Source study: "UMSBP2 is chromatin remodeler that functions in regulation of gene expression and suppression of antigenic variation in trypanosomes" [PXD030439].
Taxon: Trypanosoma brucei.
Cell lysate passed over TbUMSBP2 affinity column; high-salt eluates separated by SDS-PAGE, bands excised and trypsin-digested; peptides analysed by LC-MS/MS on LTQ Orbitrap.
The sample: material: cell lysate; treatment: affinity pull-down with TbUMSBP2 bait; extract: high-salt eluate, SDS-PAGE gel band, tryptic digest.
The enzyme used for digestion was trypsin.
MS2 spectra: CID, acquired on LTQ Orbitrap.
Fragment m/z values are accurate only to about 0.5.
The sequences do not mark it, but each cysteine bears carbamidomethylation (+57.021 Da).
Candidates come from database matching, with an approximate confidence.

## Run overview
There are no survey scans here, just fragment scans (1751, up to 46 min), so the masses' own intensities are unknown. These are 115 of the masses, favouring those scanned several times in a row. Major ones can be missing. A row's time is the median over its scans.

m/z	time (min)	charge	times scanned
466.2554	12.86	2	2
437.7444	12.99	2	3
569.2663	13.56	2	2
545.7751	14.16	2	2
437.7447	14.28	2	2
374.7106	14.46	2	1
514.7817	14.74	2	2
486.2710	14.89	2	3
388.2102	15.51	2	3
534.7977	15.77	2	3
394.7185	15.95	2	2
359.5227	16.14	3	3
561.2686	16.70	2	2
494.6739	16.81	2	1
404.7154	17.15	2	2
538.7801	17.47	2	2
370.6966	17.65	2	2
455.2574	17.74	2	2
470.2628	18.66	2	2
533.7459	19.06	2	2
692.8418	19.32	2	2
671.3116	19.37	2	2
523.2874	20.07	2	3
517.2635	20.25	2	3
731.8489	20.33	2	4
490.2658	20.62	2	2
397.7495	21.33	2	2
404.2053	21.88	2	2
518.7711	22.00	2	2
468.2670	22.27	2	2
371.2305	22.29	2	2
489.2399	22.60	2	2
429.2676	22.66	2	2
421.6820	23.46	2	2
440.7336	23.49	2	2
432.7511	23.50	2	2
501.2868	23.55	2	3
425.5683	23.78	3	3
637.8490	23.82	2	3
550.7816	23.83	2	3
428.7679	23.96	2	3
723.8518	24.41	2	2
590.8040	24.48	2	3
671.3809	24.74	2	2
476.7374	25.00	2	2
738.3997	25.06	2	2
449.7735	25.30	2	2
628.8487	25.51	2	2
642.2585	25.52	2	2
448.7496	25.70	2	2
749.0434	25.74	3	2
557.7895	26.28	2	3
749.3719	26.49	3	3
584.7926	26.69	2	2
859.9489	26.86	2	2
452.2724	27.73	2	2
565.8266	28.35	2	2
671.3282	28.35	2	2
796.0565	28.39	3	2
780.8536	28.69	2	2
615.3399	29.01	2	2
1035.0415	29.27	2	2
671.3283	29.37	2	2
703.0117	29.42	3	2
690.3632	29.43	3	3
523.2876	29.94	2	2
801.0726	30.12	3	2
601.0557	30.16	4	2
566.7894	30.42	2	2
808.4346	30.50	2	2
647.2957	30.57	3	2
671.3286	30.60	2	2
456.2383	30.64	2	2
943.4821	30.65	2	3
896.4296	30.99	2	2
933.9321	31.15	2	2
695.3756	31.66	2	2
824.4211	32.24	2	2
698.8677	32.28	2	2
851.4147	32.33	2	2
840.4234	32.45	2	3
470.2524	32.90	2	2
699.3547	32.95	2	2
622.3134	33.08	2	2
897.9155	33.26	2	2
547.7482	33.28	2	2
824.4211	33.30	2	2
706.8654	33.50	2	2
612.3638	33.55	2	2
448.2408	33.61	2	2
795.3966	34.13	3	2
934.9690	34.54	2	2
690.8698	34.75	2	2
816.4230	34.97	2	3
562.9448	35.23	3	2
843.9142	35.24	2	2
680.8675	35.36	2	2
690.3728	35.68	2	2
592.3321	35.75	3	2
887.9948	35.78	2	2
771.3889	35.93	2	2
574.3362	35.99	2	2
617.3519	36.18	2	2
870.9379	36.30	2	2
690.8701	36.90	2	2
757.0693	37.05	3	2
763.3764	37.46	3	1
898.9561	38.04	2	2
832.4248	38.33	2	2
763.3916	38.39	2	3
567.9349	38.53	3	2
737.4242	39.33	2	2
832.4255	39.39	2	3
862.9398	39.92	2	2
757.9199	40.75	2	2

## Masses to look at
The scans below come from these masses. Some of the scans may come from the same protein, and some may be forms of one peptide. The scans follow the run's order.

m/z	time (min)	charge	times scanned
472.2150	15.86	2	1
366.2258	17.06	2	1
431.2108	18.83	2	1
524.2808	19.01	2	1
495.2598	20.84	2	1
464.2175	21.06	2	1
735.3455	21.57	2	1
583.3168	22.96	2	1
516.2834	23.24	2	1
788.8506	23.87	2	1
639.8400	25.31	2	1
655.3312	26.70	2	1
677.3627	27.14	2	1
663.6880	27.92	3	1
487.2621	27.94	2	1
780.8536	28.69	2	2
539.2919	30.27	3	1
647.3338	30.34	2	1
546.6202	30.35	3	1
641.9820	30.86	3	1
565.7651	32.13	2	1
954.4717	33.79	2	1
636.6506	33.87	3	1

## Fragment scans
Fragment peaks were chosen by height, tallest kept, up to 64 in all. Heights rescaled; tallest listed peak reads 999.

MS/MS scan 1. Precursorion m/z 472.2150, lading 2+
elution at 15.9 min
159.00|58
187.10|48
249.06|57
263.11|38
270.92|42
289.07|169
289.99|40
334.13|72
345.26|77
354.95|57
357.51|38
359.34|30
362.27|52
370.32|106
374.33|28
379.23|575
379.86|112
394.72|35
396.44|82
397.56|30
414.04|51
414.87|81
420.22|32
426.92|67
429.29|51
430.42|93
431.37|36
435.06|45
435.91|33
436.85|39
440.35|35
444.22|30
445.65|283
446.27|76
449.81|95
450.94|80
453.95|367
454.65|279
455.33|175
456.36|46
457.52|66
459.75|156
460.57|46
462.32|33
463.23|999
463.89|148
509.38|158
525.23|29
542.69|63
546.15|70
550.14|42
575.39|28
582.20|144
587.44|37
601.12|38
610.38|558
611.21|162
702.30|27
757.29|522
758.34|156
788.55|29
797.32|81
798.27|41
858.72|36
Fragment annotation: 362.27 y3 | 509.38 y4 | 610.38 y5 | 757.29 y6 | 379.23 y6(2+) | 414.87 y7(2+) | 187.10 b2 | 334.13 b3 | 435.06 b4 | 582.20 b5 | 797.32 b7 | 345.26 y3-NH3 | 370.32 y6-H2O(2+) | 159.00 a2 | 463.23 prec-H2O(2+) | 611.21 y5 iso1 | 758.34 y6 iso1 | 798.27 b7 iso1
Likeliest peptide: DAFTM(+15.99)TNK 99%

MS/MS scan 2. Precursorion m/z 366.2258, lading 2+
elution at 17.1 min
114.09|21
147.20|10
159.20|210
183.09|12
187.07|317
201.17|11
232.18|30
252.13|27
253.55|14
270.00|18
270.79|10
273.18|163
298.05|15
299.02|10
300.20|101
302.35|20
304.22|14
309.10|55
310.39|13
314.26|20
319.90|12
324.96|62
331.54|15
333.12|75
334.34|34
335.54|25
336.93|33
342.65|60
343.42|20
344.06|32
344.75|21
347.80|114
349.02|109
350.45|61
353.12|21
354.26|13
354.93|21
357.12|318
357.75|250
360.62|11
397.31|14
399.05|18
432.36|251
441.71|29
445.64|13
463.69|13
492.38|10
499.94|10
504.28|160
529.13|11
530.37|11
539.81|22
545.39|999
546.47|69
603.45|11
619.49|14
Fragment annotation: 232.18 y2 | 333.12 y3 | 432.36 y4 | 545.39 y5 | 273.18 y5(2+) | 187.07 b2 | 300.20 b3 | 159.20 a2 | 357.12 prec-H2O(2+) | 546.47 y5 iso1
Likeliest peptide: SVIVTGR 85%

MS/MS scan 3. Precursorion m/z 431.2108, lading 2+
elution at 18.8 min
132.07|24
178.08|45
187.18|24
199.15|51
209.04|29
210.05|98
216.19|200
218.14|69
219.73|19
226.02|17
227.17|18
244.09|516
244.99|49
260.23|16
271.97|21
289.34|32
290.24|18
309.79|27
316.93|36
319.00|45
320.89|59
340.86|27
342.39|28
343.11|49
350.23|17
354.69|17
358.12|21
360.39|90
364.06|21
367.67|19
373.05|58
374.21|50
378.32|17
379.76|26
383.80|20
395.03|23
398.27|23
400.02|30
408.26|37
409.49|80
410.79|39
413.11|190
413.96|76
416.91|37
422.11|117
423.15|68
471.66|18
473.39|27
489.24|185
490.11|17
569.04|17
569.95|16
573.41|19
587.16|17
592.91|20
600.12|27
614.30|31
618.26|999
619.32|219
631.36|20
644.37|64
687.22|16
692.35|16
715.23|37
Fragment annotation: 218.14 y2 | 360.39 y4 | 489.24 y5 | 618.26 y6 | 244.09 b2 | 373.05 b3 | 644.37 b6 | 715.23 b7 | 216.19 a2 | 422.11 prec-H2O(2+) | 490.11 y5 iso1 | 619.32 y6 iso1
Likeliest peptide: GWEEAAAK 99%

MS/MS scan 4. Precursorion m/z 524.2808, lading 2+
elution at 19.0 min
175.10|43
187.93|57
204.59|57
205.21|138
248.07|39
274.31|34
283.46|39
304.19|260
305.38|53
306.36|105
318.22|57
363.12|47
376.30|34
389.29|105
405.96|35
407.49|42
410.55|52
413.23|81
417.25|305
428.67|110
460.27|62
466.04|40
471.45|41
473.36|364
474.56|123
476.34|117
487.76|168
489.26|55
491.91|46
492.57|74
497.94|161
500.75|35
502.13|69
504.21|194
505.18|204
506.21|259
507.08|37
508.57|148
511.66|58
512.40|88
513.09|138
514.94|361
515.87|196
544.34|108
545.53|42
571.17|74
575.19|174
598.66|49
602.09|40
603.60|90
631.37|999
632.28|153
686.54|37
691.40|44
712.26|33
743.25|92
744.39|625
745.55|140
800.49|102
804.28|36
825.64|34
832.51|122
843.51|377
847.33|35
Fragment annotation: 248.07 y2 | 376.30 y4 | 473.36 y5 | 544.34 y6 | 631.37 y7 | 744.39 y8 | 843.51 y9 | 205.21 b2 | 304.19 b3 | 417.25 b4 | 504.21 b5 | 575.19 b6 | 800.49 b9 | 389.29 a4 | 514.94 prec-H2O(2+) | 545.53 y6 iso1 | 632.28 y7 iso1 | 745.55 y8 iso1
Likeliest peptide: GM(+15.99)VLSAPGATK 99%

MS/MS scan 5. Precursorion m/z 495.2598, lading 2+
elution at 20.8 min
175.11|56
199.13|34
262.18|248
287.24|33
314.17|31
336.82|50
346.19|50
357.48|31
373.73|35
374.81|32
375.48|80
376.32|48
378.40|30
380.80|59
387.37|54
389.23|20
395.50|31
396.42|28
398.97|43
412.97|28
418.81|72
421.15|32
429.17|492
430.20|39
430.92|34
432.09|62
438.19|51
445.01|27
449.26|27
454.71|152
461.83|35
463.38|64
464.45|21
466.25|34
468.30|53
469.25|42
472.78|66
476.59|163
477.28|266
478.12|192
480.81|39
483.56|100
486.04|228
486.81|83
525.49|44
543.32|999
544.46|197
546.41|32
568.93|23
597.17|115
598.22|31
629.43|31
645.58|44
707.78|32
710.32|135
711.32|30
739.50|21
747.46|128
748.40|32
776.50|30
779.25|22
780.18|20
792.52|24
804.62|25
Fragment annotation: 175.11 y1 | 262.18 y2 | 375.48 y3 | 543.32 y5 | 747.46 y7 | 429.17 b4-H2O | 597.17 b6-H2O | 710.32 b7-H2O | 430.20 b4-H2O iso1 | 544.46 y5 iso1 | 598.22 b6-H2O iso1 | 711.32 b7-H2O iso1 | 748.40 y7 iso1
Likeliest peptide: ELGM(+15.99)PALSR 99%

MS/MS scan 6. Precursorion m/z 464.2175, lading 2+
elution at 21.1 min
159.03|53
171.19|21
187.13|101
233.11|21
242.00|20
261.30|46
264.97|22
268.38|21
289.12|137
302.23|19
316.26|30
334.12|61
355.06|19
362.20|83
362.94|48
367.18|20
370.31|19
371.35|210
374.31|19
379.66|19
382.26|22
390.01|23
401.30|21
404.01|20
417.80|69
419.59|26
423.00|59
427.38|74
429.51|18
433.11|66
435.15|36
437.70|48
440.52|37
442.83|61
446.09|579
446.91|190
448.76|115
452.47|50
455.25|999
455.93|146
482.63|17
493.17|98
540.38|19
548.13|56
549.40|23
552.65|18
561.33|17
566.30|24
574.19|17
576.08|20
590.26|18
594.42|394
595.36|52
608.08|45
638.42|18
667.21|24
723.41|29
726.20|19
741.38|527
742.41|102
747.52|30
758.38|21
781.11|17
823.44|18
Against scan 1, the neutral mass is about 16.00 Da lighter. Recurring here: scan 1's b2, b3, b4 and y3. Shifted by that mass, divided by the ion's charge: scan 1's b5 to 566.30, y4 to 493.17, y5 to 594.42, y6 to 741.38, y6(2+) to 371.35.
Fragment annotation: 261.30 y2 | 362.20 y3 | 493.17 y4 | 594.42 y5 | 741.38 y6 | 371.35 y6(2+) | 187.13 b2 | 334.12 b3 | 435.15 b4 | 566.30 b5 | 667.21 b6 | 723.41 y6-H2O | 316.26 b3-H2O | 548.13 b5-H2O | 159.03 a2 | 289.12 y5-H2O(2+) or y5-NH3(2+) | 455.25 prec-H2O(2+) | 595.36 y5 iso1 | 742.41 y6 iso1
Likeliest peptide: DAFTMTNK 99%

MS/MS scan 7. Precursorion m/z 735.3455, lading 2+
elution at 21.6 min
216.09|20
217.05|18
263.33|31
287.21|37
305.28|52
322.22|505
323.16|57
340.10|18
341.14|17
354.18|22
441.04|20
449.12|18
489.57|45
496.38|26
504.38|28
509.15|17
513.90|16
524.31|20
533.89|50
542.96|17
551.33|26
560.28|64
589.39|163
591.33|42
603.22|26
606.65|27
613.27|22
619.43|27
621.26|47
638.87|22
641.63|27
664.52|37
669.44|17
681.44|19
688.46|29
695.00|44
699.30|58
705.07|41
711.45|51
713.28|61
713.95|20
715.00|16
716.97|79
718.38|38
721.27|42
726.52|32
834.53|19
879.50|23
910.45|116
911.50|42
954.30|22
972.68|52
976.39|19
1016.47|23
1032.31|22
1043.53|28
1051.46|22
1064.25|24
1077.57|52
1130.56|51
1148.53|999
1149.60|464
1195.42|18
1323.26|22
Fragment annotation: 322.22 y2 | 591.33 y5 | 910.45 y7 | 664.52 y12(2+) | 287.21 b4 | 560.28 b7 | 879.50 b9 | 1148.53 b12 | 305.28 y2-NH3 | 1016.47 b11-NH3 | 1130.56 b12-H2O | 726.52 prec-H2O(2+) | 911.50 y7 iso1 | 1149.60 b12 iso1
Likeliest peptide: AAGSASDYRGPDFR 90%

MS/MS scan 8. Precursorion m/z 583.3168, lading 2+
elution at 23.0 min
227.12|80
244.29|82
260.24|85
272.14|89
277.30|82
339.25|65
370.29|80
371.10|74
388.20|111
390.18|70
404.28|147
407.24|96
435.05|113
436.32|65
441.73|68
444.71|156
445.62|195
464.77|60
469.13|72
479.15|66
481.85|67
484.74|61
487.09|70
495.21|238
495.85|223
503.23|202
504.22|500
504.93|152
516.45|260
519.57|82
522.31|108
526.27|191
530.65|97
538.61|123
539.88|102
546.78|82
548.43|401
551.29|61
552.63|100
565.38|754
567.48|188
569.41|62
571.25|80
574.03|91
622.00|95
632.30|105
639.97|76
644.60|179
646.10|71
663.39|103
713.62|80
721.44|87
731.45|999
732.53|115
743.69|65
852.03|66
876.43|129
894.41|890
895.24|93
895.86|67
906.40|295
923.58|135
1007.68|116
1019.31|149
Fragment annotation: 260.24 y2 | 388.20 y3 | 516.45 y5 | 644.60 y6 | 731.45 y7 | 894.41 y8 | 1007.68 y9 | 539.88 y10(2+) | 272.14 b3 | 435.05 b4 | 522.31 b5 | 721.44 b7 | 906.40 b9 | 370.29 y3-H2O | 876.43 y8-H2O | 632.30 b6-H2O | 244.29 a3 | 407.24 a4 | 504.22 y9(2+) or b5-H2O | 732.53 y7 iso1 | 895.24 y8 iso1
Likeliest peptide: SALYSQAGQLK 99%

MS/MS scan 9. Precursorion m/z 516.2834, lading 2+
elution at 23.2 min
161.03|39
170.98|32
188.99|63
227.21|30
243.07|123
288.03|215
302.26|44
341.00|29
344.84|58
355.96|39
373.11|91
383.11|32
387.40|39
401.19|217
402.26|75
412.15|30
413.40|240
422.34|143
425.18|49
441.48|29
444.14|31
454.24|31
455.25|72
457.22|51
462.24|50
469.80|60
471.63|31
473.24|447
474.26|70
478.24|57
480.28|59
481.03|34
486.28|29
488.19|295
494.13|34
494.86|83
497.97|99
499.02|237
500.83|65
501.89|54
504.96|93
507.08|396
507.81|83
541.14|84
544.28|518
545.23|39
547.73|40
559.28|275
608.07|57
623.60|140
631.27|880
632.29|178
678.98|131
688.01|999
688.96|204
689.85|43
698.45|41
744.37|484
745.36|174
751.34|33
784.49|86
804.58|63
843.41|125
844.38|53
Compared with scan 4, this peptide measures about 15.99 Da lighter. Recurring here: scan 4's y5, y6, y7, y8 and y9. Shifted by that mass: scan 4's b2 to 188.99, b3 to 288.03, b4 to 401.19, b5 to 488.19, b6 to 559.28.
Fragment annotation: 473.24 y5 | 544.28 y6 | 631.27 y7 | 744.37 y8 | 843.41 y9 | 422.34 y9(2+) | 188.99 b2 | 288.03 b3 | 401.19 b4 | 488.19 b5 | 559.28 b6 | 784.49 b9 | 455.25 y5-H2O | 413.40 y9-H2O(2+) | 170.98 b2-H2O | 383.11 b4-H2O | 161.03 a2 | 373.11 a4 or y8(2+) | 507.08 prec-H2O(2+) | 402.26 b4 iso1 | 474.26 y5 iso1 | 545.23 y6 iso1 | 632.29 y7 iso1 | 745.36 y8 iso1 | 844.38 y9 iso1
Likeliest peptide: GMVLSAPGATK 99%

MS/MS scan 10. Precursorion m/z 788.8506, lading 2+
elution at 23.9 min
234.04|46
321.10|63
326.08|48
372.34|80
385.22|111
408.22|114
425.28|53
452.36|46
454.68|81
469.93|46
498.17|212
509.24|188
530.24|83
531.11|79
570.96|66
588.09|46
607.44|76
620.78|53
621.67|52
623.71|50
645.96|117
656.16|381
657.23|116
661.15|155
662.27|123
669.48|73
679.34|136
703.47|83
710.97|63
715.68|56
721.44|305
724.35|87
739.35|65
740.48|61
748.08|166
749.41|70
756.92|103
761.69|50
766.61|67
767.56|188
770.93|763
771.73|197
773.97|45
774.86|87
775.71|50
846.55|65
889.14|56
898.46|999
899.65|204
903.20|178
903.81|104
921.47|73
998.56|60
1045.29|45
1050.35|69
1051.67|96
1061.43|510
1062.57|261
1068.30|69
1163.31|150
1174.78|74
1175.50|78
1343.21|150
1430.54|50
Fragment annotation: 234.04 y2 | 509.24 y4 | 656.16 y5 | 898.46 y7 | 1061.43 y8 | 724.35 y12(2+) | 679.34 b6 | 921.47 b8 | 1068.30 b9 | 385.22 b4-H2O | 498.17 b5-H2O | 661.15 b6-H2O | 903.20 b8-H2O | 1050.35 b9-H2O | 657.23 y5 iso1 | 899.65 y7 iso1 | 1062.57 y8 iso1
Likeliest peptide: EGTDLYLEM(+15.99)M(+15.99)QSK 99%

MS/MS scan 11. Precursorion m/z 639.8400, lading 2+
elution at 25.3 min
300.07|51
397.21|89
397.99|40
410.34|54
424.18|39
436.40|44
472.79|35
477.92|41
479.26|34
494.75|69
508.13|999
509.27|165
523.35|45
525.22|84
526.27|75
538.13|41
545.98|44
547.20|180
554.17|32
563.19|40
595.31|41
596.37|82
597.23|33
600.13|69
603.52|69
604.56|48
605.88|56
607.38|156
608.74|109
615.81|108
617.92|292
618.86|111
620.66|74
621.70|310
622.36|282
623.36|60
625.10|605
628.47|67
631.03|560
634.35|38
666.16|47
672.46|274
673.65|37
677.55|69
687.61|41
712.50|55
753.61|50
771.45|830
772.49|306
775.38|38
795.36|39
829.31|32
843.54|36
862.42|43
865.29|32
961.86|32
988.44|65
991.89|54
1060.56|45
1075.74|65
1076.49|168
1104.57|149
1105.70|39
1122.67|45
Fragment annotation: no ion series assigned
Likeliest peptide: none found

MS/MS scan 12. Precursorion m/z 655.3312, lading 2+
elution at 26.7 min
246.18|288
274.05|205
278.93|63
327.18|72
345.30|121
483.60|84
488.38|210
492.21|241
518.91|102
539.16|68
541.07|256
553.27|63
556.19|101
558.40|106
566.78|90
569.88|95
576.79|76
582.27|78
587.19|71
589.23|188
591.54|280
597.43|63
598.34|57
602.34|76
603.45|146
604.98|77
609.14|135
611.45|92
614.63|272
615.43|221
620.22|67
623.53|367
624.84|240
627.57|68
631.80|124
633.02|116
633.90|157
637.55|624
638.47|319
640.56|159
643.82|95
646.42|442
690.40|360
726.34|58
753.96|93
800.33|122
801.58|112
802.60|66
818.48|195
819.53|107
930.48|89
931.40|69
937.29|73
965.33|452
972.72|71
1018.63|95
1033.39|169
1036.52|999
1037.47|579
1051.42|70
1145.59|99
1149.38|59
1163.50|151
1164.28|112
Fragment annotation: 488.38 y4 | 589.23 y5 | 690.40 y6 | 818.48 y7 | 965.33 y8 | 1036.52 y9 | 518.91 y9(2+) | 274.05 b2 | 492.21 b4 | 620.22 b5 | 937.29 b8 | 1163.50 b10 | 327.18 b3-H2O | 602.34 b5-H2O | 1033.39 b9-NH3 | 1145.59 b10-H2O | 246.18 a2 | 646.42 prec-H2O(2+) | 819.53 y7 iso1 | 1037.47 y9 iso1
Likeliest peptide: CIAM(+15.99)QTTDLLK 99%

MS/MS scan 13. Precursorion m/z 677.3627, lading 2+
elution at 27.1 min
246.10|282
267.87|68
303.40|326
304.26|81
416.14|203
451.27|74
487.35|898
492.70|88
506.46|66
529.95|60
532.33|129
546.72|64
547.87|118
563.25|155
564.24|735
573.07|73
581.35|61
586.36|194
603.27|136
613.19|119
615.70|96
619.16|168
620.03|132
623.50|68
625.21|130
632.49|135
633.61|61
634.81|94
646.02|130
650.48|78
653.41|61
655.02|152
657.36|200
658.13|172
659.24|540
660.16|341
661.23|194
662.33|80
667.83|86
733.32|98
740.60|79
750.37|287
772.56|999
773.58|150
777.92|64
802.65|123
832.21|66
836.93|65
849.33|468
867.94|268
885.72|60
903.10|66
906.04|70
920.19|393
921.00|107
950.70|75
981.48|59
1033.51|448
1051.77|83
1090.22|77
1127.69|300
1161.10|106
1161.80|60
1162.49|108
Fragment annotation: 246.10 y2 | 303.40 y3 | 416.14 y4 | 487.35 y5 | 586.36 y6 | 657.36 y7 | 772.56 y8 | 885.72 y9 | 1127.69 y11 | 613.19 y12(2+) | 1051.77 b10 | 981.48 y10-H2O | 451.27 b4-H2O | 750.37 b7-H2O | 849.33 b8-H2O | 1033.51 b10-H2O | 1161.80 b12-H2O | 1162.49 b12-NH3 | 564.24 b5-H2O or y11(2+) | 773.58 y8 iso1
Likeliest peptide: EPQNLDAVALGAR 99%

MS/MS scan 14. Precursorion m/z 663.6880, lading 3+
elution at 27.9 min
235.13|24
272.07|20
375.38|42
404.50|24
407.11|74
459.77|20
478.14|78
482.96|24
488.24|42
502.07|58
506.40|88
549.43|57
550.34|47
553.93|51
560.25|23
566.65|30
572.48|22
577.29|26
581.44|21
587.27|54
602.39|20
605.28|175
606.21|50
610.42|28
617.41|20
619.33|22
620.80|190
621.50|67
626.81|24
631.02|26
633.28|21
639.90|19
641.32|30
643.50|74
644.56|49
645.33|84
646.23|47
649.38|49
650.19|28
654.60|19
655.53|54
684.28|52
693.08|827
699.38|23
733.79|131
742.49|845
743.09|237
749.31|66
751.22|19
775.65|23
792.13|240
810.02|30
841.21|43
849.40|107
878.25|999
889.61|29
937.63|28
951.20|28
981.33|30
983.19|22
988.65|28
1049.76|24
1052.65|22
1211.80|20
Fragment annotation: 620.80 y11(2+) | 693.08 y13(2+) | 742.49 y14(2+) | 792.13 y15(2+) | 849.40 y16(2+) | 878.25 y17(2+) | 235.13 b2 | 407.11 b4 | 506.40 b5 | 605.28 b6 | 749.31 b8 | 587.27 b6-H2O | 645.33 b7-NH3 | 733.79 y14-H2O(2+) or y14-NH3(2+) | 606.21 b6 iso1 | 646.23 b7-NH3 iso1
Likeliest peptide: AYGDVVGSPRPDVSTTVLR 99%

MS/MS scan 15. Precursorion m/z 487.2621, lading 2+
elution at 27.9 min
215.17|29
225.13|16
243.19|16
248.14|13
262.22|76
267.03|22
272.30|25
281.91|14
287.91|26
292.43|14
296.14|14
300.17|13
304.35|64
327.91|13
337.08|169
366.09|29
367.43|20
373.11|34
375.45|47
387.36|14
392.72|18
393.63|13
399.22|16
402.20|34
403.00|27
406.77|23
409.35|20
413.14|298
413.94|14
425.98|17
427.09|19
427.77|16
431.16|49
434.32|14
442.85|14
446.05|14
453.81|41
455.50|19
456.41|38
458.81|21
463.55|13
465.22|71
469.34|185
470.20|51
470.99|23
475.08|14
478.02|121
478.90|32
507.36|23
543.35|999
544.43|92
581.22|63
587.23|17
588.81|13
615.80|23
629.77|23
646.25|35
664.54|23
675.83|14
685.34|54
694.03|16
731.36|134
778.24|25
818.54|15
Against scan 5, the neutral mass is about 16.00 Da lighter. The peaks in common include scan 5's y2 and y5. Shifted by that mass: that scan's y7 to 731.36.
Fragment annotation: 262.22 y2 | 543.35 y5 | 731.36 y7 | 431.16 b4 | 413.14 b4-H2O | 581.22 b6-H2O | 215.17 a2 | 478.02 prec-H2O(2+) | 544.43 y5 iso1
Likeliest peptide: ELGMPALSR 98%

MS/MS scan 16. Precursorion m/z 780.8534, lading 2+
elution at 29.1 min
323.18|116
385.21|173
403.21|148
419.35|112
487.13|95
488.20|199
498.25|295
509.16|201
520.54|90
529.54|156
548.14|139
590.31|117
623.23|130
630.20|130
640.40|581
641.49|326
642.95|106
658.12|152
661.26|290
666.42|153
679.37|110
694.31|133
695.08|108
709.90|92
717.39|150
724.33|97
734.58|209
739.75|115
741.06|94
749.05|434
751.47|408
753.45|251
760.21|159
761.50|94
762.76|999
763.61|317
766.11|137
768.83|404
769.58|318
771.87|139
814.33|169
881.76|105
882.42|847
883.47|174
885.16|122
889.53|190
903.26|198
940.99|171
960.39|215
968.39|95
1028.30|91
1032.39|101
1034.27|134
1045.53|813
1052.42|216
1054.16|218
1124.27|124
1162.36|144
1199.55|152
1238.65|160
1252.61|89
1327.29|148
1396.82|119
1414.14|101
Relative to scan 10, the neutral mass is about 15.99 Da lighter. Recurring here: that scan's b6 and y4. Shifted by that mass: that scan's b9 to 1052.42, y5 to 640.40, y7 to 882.42, y8 to 1045.53.
Fragment annotation: 509.16 y4 | 640.40 y5 | 882.42 y7 | 1045.53 y8 | 403.21 b4 | 679.37 b6 | 1052.42 b9 | 1199.55 b10 | 623.23 y5-NH3 | 498.25 b5-H2O | 661.26 b6-H2O | 488.20 a5 | 385.21 b4-H2O or y6(2+) | 771.87 prec-H2O(2+) | 883.47 y7 iso1
Likeliest peptide: EGTDLYLEMM(+15.99)QSK 98%

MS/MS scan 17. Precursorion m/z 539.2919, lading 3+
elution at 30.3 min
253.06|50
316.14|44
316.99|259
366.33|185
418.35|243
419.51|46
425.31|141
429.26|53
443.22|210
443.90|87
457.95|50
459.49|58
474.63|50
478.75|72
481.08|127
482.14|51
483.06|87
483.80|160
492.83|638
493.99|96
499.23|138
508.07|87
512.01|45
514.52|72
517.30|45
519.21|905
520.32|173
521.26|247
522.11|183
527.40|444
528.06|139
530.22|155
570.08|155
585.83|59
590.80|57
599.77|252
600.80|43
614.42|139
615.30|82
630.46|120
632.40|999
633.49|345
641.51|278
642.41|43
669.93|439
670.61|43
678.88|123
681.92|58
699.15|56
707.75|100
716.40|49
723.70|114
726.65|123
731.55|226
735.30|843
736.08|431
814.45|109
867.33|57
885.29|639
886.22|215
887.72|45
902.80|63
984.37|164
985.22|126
Fragment annotation: 316.99 y3 | 418.35 y4 | 519.21 y5 | 632.40 y6 | 731.55 y7 | 366.33 y7(2+) | 459.49 y9(2+) | 716.40 y14(2+) | 499.23 b5 | 570.08 b6 | 699.15 b7 | 814.45 b8 | 885.29 b9 | 443.22 b9(2+) | 984.37 b10 | 492.83 b10(2+) | 599.77 b12(2+) | 678.88 b14(2+) | 735.30 b15(2+) | 585.83 y12-H2O(2+) | 481.08 b5-H2O | 867.33 b9-H2O | 483.80 b10-H2O(2+) | 590.80 b12-H2O(2+) | 641.51 b13-H2O(2+) | 669.93 b14-H2O(2+) | 419.51 y4 iso1 | 520.32 y5 iso1 | 633.49 y6 iso1 | 886.22 b9 iso1 | 985.22 b10 iso1
Likeliest peptide: LADQAAEDAVLTTGIK 99%

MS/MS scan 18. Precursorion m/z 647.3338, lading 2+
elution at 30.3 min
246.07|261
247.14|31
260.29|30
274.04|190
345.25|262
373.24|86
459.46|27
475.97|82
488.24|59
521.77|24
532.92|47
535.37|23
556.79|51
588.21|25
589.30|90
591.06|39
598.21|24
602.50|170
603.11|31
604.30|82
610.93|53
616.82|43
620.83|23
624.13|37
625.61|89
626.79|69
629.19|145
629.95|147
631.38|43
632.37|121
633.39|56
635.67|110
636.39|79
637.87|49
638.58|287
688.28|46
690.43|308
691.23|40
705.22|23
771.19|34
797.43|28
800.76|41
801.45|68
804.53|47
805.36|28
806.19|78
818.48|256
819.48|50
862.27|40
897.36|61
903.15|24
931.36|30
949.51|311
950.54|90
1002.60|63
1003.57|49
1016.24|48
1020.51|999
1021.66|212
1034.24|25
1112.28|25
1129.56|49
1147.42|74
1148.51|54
Relative to scan 12, this peptide measures about 15.99 Da lighter. Shared peaks include scan 12's b2, y4, y5, y6 and y7. Moved by the same mass: scan 12's b4 to 475.97, b5 to 604.30, b10 to 1147.42, y8 to 949.51, y9 to 1020.51.
Fragment annotation: 260.29 y2 | 373.24 y3 | 488.24 y4 | 589.30 y5 | 690.43 y6 | 818.48 y7 | 949.51 y8 | 1020.51 y9 | 274.04 b2 | 345.25 b3 | 475.97 b4 | 604.30 b5 | 705.22 b6 | 806.19 b7 | 1147.42 b10 | 801.45 y7-NH3 | 931.36 y8-H2O | 1002.60 y9-H2O | 688.28 b6-NH3 | 1129.56 b10-H2O | 246.07 a2 | 638.58 prec-H2O(2+) | 819.48 y7 iso1 | 950.54 y8 iso1 | 1021.66 y9 iso1 | 1148.51 b10 iso1
Likeliest peptide: CIAMQTTDLLK 99%

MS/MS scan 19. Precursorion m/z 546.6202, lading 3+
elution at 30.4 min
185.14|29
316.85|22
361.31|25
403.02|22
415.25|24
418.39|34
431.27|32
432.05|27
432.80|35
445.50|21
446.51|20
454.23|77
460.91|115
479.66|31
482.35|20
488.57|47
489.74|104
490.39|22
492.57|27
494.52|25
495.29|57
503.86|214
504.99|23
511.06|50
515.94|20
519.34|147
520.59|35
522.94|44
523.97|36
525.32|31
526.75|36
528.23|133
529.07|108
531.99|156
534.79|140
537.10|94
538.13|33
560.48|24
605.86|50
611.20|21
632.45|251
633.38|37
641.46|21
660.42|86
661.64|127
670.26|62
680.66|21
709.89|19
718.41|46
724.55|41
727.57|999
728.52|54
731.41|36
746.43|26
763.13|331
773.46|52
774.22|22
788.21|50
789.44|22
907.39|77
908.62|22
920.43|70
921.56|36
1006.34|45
Compared with scan 17, the neutral mass is about 21.98 Da heavier. The peaks in common include scan 17's y4, y5, y6 and y7. Shifted by that mass, divided by the ion's charge: scan 17's b9 to 907.39, b10 to 1006.34, b10(2+) to 503.86, y14(2+) to 727.57.
Fragment annotation: 418.39 y4 | 519.34 y5 | 632.45 y6 | 731.41 y7 | 534.79 y10(2+) | 605.86 y12(2+) | 727.57 y14(2+) | 763.13 y15(2+) | 185.14 b2 | 907.39 b9 | 1006.34 b10 | 503.86 b10(2+) | 661.64 b13(2+) | 633.38 y6 iso1
Likeliest peptide: LADQAAEDAVLTTGIK, carrying a sodium ion in place of a proton (+21.982 Da) at an undetermined site 90%

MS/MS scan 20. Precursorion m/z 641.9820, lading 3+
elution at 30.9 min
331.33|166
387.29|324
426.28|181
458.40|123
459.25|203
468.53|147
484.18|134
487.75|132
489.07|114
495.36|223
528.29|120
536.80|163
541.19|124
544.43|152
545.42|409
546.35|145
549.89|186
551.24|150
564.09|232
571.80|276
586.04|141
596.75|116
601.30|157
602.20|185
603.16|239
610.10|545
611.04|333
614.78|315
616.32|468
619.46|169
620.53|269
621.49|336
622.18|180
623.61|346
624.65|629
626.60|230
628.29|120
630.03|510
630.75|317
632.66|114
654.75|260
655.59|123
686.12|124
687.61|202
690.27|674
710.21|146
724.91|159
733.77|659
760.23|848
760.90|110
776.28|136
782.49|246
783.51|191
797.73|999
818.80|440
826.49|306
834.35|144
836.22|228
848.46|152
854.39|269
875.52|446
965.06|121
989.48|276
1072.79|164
Fragment annotation: 387.29 y3 | 458.40 y4 | 545.42 y5 | 616.32 y6 | 834.35 y8 | 468.53 y9(2+) | 549.89 y10(2+) | 826.49 b8 | 989.48 b9 | 495.36 b9(2+) | 619.46 b11(2+) | 654.75 b12(2+) | 690.27 b13(2+) | 733.77 b14(2+) | 818.80 b16(2+) | 875.52 b17(2+) | 536.80 b10-H2O(2+) | 546.35 y5 iso1
Likeliest peptide: VPSNNENAYTM(+15.99)AASAVLR 90%

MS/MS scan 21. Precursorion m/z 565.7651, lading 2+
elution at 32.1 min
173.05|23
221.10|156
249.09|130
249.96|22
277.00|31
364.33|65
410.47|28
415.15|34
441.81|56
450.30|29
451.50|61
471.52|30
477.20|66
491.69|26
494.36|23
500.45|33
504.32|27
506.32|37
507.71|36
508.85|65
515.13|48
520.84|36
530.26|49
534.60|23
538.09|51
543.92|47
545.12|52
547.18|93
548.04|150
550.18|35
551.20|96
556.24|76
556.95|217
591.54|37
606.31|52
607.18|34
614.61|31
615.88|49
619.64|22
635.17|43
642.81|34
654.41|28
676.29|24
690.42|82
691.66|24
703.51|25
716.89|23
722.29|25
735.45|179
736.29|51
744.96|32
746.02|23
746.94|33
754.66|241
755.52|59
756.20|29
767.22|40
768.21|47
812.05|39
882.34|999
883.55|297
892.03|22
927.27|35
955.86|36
Fragment annotation: 477.20 y4 | 606.31 y5 | 735.45 y6 | 882.34 y7 | 249.09 b2 | 654.41 b5 | 221.10 a2 | 556.95 prec-H2O(2+) | 736.29 y6 iso1
Likeliest peptide: TFFEELCGK 99%

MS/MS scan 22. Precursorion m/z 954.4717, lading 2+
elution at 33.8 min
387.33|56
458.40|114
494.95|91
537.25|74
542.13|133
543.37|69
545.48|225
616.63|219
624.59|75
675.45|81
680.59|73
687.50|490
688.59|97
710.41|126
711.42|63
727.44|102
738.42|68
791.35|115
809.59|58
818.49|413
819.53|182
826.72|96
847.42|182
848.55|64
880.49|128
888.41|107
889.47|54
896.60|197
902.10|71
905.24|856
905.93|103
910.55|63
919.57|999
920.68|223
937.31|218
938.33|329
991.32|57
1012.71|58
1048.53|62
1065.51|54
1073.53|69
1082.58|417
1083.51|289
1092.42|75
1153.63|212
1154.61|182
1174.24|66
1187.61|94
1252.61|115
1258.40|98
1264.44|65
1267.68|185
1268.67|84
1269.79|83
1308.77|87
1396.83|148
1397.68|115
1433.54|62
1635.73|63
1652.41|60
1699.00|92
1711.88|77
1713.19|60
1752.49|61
Compared with scan 20, the neutral mass is about 16.00 Da lighter. Recurring here: that scan's y3, y4, y5 and y6. Moved by the same mass, divided by the ion's charge: scan 20's y8 to 818.49, y10(2+) to 542.13.
Fragment annotation: 387.33 y3 | 458.40 y4 | 545.48 y5 | 616.63 y6 | 687.50 y7 | 818.49 y8 | 919.57 y9 | 1082.58 y10 | 542.13 y10(2+) | 1153.63 y11 | 1267.68 y12 | 1396.83 y13 | 1711.88 y16 | 905.24 y17(2+) | 738.42 b7-NH3 | 809.59 b8-NH3 | 1073.53 b10-NH3 | 1433.54 b14-NH3 | 727.44 a7 | 688.59 y7 iso1 | 819.53 y8 iso1 | 920.68 y9 iso1 | 1083.51 y10 iso1 | 1154.61 y11 iso1 | 1268.67 y12 iso1 | 1397.68 y13 iso1
Likeliest peptide: VPSNNENAYTMAASAVLR 99%

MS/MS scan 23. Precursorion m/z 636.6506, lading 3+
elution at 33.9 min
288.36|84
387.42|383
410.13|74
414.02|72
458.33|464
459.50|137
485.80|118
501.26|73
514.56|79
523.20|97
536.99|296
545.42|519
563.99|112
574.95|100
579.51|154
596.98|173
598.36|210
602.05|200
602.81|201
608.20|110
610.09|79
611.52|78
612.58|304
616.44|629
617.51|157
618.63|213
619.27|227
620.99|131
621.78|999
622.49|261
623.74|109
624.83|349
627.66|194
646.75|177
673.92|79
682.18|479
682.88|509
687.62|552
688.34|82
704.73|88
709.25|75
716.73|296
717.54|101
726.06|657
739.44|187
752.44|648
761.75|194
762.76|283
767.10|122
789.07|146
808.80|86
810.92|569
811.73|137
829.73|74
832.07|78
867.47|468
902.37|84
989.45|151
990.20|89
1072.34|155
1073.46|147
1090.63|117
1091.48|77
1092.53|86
The same neutral mass as scan 22, in a different charge state and at about the same time. Recurring here: that scan's y3, y4, y5, y6 and y7.
Fragment annotation: 288.36 y2 | 387.42 y3 | 458.33 y4 | 545.42 y5 | 616.44 y6 | 687.62 y7 | 989.45 b9 | 1090.63 b10 | 611.52 b11(2+) | 682.18 b13(2+) | 726.06 b14(2+) | 761.75 b15(2+) | 810.92 b16(2+) | 867.47 b17(2+) | 536.99 b10-H2O(2+) | 752.44 b15-H2O(2+) | 459.50 y4 iso1 | 617.51 y6 iso1 | 1091.48 b10 iso1
Likeliest peptide: VPSNNENAYTMAASAVLR 90%

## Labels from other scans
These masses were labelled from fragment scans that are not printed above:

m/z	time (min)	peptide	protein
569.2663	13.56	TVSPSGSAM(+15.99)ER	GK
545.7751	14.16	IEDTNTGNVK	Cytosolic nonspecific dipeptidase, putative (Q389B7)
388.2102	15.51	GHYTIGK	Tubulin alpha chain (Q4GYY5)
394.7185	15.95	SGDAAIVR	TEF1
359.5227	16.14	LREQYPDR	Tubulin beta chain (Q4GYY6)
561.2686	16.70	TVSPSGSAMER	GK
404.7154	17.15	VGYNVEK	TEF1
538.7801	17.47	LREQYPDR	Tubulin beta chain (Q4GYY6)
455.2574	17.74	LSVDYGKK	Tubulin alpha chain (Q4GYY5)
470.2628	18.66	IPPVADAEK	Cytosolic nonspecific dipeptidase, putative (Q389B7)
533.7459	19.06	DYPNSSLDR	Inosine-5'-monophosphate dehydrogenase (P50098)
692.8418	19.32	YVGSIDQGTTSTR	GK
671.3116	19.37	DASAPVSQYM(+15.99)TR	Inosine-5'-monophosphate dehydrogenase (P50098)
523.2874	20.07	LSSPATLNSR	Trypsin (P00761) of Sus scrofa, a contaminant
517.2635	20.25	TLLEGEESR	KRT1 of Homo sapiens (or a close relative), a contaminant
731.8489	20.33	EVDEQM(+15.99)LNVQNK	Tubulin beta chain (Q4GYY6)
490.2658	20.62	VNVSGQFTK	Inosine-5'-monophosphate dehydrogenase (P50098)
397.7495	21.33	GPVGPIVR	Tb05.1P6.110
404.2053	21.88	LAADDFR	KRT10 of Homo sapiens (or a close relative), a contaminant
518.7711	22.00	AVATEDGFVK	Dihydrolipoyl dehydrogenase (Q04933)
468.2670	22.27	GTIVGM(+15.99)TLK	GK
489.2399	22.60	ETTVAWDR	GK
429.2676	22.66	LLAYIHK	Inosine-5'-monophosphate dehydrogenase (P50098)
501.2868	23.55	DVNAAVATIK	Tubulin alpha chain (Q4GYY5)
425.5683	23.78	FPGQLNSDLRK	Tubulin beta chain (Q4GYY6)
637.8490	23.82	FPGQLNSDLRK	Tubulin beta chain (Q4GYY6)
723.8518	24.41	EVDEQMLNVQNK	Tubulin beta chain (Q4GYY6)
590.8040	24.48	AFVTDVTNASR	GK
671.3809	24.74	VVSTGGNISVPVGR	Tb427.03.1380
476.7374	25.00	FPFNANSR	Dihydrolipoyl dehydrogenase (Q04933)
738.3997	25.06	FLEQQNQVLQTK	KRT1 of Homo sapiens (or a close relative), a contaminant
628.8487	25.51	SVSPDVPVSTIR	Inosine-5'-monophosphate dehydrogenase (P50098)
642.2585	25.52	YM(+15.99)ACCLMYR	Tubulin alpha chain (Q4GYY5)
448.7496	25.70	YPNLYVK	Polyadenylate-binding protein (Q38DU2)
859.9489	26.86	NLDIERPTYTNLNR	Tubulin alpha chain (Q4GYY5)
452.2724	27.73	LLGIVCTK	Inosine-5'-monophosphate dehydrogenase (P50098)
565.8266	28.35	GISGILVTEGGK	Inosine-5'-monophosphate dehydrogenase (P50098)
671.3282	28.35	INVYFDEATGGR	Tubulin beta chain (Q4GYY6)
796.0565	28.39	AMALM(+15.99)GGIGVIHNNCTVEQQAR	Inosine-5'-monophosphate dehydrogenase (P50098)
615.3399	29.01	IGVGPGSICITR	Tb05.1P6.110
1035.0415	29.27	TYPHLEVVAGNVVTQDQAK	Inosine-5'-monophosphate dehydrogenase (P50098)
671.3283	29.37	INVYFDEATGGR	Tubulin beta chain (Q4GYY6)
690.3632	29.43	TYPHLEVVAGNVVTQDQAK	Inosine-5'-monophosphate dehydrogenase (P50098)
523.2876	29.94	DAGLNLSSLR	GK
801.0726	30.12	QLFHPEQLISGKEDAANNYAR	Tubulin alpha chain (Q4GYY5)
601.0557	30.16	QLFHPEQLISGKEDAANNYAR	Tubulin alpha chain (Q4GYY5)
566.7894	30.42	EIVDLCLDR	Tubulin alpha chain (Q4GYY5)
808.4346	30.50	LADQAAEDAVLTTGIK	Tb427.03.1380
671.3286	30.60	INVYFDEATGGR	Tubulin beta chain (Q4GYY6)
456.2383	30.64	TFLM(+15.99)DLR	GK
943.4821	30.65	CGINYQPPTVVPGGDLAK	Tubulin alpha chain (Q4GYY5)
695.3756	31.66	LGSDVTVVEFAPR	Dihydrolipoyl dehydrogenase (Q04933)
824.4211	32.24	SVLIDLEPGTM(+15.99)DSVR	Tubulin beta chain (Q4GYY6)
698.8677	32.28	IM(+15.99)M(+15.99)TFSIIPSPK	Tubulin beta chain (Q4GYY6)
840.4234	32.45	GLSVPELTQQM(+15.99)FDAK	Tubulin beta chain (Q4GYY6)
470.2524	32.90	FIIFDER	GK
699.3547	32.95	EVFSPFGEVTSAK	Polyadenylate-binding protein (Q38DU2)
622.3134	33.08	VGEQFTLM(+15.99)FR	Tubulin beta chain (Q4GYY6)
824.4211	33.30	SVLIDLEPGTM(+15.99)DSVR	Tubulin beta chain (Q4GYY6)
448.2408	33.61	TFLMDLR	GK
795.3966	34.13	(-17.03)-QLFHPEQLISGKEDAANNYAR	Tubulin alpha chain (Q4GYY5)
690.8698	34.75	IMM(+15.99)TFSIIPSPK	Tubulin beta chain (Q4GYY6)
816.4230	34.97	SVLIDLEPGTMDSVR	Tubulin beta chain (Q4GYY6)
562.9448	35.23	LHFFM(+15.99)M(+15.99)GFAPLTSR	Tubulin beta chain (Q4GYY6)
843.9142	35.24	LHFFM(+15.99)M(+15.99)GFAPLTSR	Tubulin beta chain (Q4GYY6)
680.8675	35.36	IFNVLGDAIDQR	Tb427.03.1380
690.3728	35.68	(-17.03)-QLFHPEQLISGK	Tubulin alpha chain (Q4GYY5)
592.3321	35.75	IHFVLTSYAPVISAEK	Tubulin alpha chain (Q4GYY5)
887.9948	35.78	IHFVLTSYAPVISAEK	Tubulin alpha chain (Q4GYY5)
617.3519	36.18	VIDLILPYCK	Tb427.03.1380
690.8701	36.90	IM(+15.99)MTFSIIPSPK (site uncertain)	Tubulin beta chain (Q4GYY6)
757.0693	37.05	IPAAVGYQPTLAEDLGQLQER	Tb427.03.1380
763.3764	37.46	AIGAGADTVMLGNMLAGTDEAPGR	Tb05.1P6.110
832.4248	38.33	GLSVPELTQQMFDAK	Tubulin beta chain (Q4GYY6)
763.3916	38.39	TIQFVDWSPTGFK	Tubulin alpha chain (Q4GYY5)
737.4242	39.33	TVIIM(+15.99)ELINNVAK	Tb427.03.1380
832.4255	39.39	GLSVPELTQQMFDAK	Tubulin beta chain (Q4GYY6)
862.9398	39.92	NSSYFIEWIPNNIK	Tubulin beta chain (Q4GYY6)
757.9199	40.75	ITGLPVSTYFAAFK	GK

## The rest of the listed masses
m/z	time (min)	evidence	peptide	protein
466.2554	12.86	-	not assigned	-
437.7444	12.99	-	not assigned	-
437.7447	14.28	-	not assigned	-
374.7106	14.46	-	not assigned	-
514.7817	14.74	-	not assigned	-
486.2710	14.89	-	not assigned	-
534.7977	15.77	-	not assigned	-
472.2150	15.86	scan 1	DAFTM(+15.99)TNK	Tb08.11J15.640
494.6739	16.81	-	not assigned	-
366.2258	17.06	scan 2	SVIVTGR	Elongation factor TU, putative (Q388R1)
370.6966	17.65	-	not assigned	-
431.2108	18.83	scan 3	GWEEAAAK	Tb08.11J15.640
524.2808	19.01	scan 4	GM(+15.99)VLSAPGATK	Elongation factor TU, putative (Q388R1)
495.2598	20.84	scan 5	ELGM(+15.99)PALSR	Tb08.11J15.640
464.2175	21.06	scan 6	DAFTMTNK	Tb08.11J15.640
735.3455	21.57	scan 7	AAGSASDYRGPDFR	Tb08.11J15.640
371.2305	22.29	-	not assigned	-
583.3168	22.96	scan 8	SALYSQAGQLK	Tb07.28B13.340
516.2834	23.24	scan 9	GMVLSAPGATK	Elongation factor TU, putative (Q388R1)
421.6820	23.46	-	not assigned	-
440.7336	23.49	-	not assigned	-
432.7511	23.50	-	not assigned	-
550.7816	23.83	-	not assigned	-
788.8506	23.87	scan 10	EGTDLYLEM(+15.99)M(+15.99)QSK	Tb427.03.1380
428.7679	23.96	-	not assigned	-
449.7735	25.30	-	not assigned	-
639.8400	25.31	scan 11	not assigned	-
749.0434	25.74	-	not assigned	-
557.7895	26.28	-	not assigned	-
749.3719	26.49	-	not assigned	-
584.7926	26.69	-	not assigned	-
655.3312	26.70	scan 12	CIAM(+15.99)QTTDLLK	Tb427.03.1380
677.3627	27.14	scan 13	EPQNLDAVALGAR	Tb07.28B13.340
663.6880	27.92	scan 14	AYGDVVGSPRPDVSTTVLR	Aldehyde dehydrogenase, putative (Q38AY7)
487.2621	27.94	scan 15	ELGMPALSR	Tb08.11J15.640
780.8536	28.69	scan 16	EGTDLYLEMM(+15.99)QSK	Tb427.03.1380
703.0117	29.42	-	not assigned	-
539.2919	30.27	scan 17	LADQAAEDAVLTTGIK	Tb427.03.1380
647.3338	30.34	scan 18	CIAMQTTDLLK	Tb427.03.1380
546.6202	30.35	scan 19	LADQAAEDAVLTTGIK and a sodium ion in place of a proton (+21.982 Da), position not fixed by the fragments	Tb427.03.1380
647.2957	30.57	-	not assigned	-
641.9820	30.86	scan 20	VPSNNENAYTM(+15.99)AASAVLR	Tb08.11J15.640
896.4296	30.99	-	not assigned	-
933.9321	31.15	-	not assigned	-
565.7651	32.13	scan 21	TFFEELCGK	Tb08.11J15.640
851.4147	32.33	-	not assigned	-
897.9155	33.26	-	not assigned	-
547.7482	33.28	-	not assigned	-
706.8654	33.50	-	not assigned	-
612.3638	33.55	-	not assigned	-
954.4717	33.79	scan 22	VPSNNENAYTMAASAVLR	Tb08.11J15.640
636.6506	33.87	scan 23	VPSNNENAYTMAASAVLR	Tb08.11J15.640
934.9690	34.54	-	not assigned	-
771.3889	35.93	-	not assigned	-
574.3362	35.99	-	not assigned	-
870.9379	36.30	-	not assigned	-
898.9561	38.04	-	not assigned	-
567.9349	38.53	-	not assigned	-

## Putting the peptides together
- Scans 1, 3, 5, 6, 7, 15, 20, 21, 22 and 23: 6 peptides of Hydroxymethylglutaryl-CoA synthase (Tb08.11J15.640, Q57YL2). These scans cover residues 49-66, 108-116, 193-206, 302-310, 340-347 and 428-435 of its 499 residues.
- Scans 2, 4 and 9: 2 peptides of Elongation factor TU, putative (Tb10.389.0070, Q388R1). These scans cover residues 240-246 and 312-322 of its 470 residues.
- Scans 8 and 13: 2 peptides of TPR-repeat-containing chaperone protein DNAJ, putative (Tb07.28B13.340, Q57WH8). These scans cover residues 118-128 and 238-250 of its 528 residues.
- Scans 10, 12, 16, 17, 18 and 19: 3 peptides of ATP synthase subunit beta, mitochondrial (Tb427.03.1380, Q9GPE9). These scans cover residues 87-97, 150-165 and 219-231 of its 519 residues.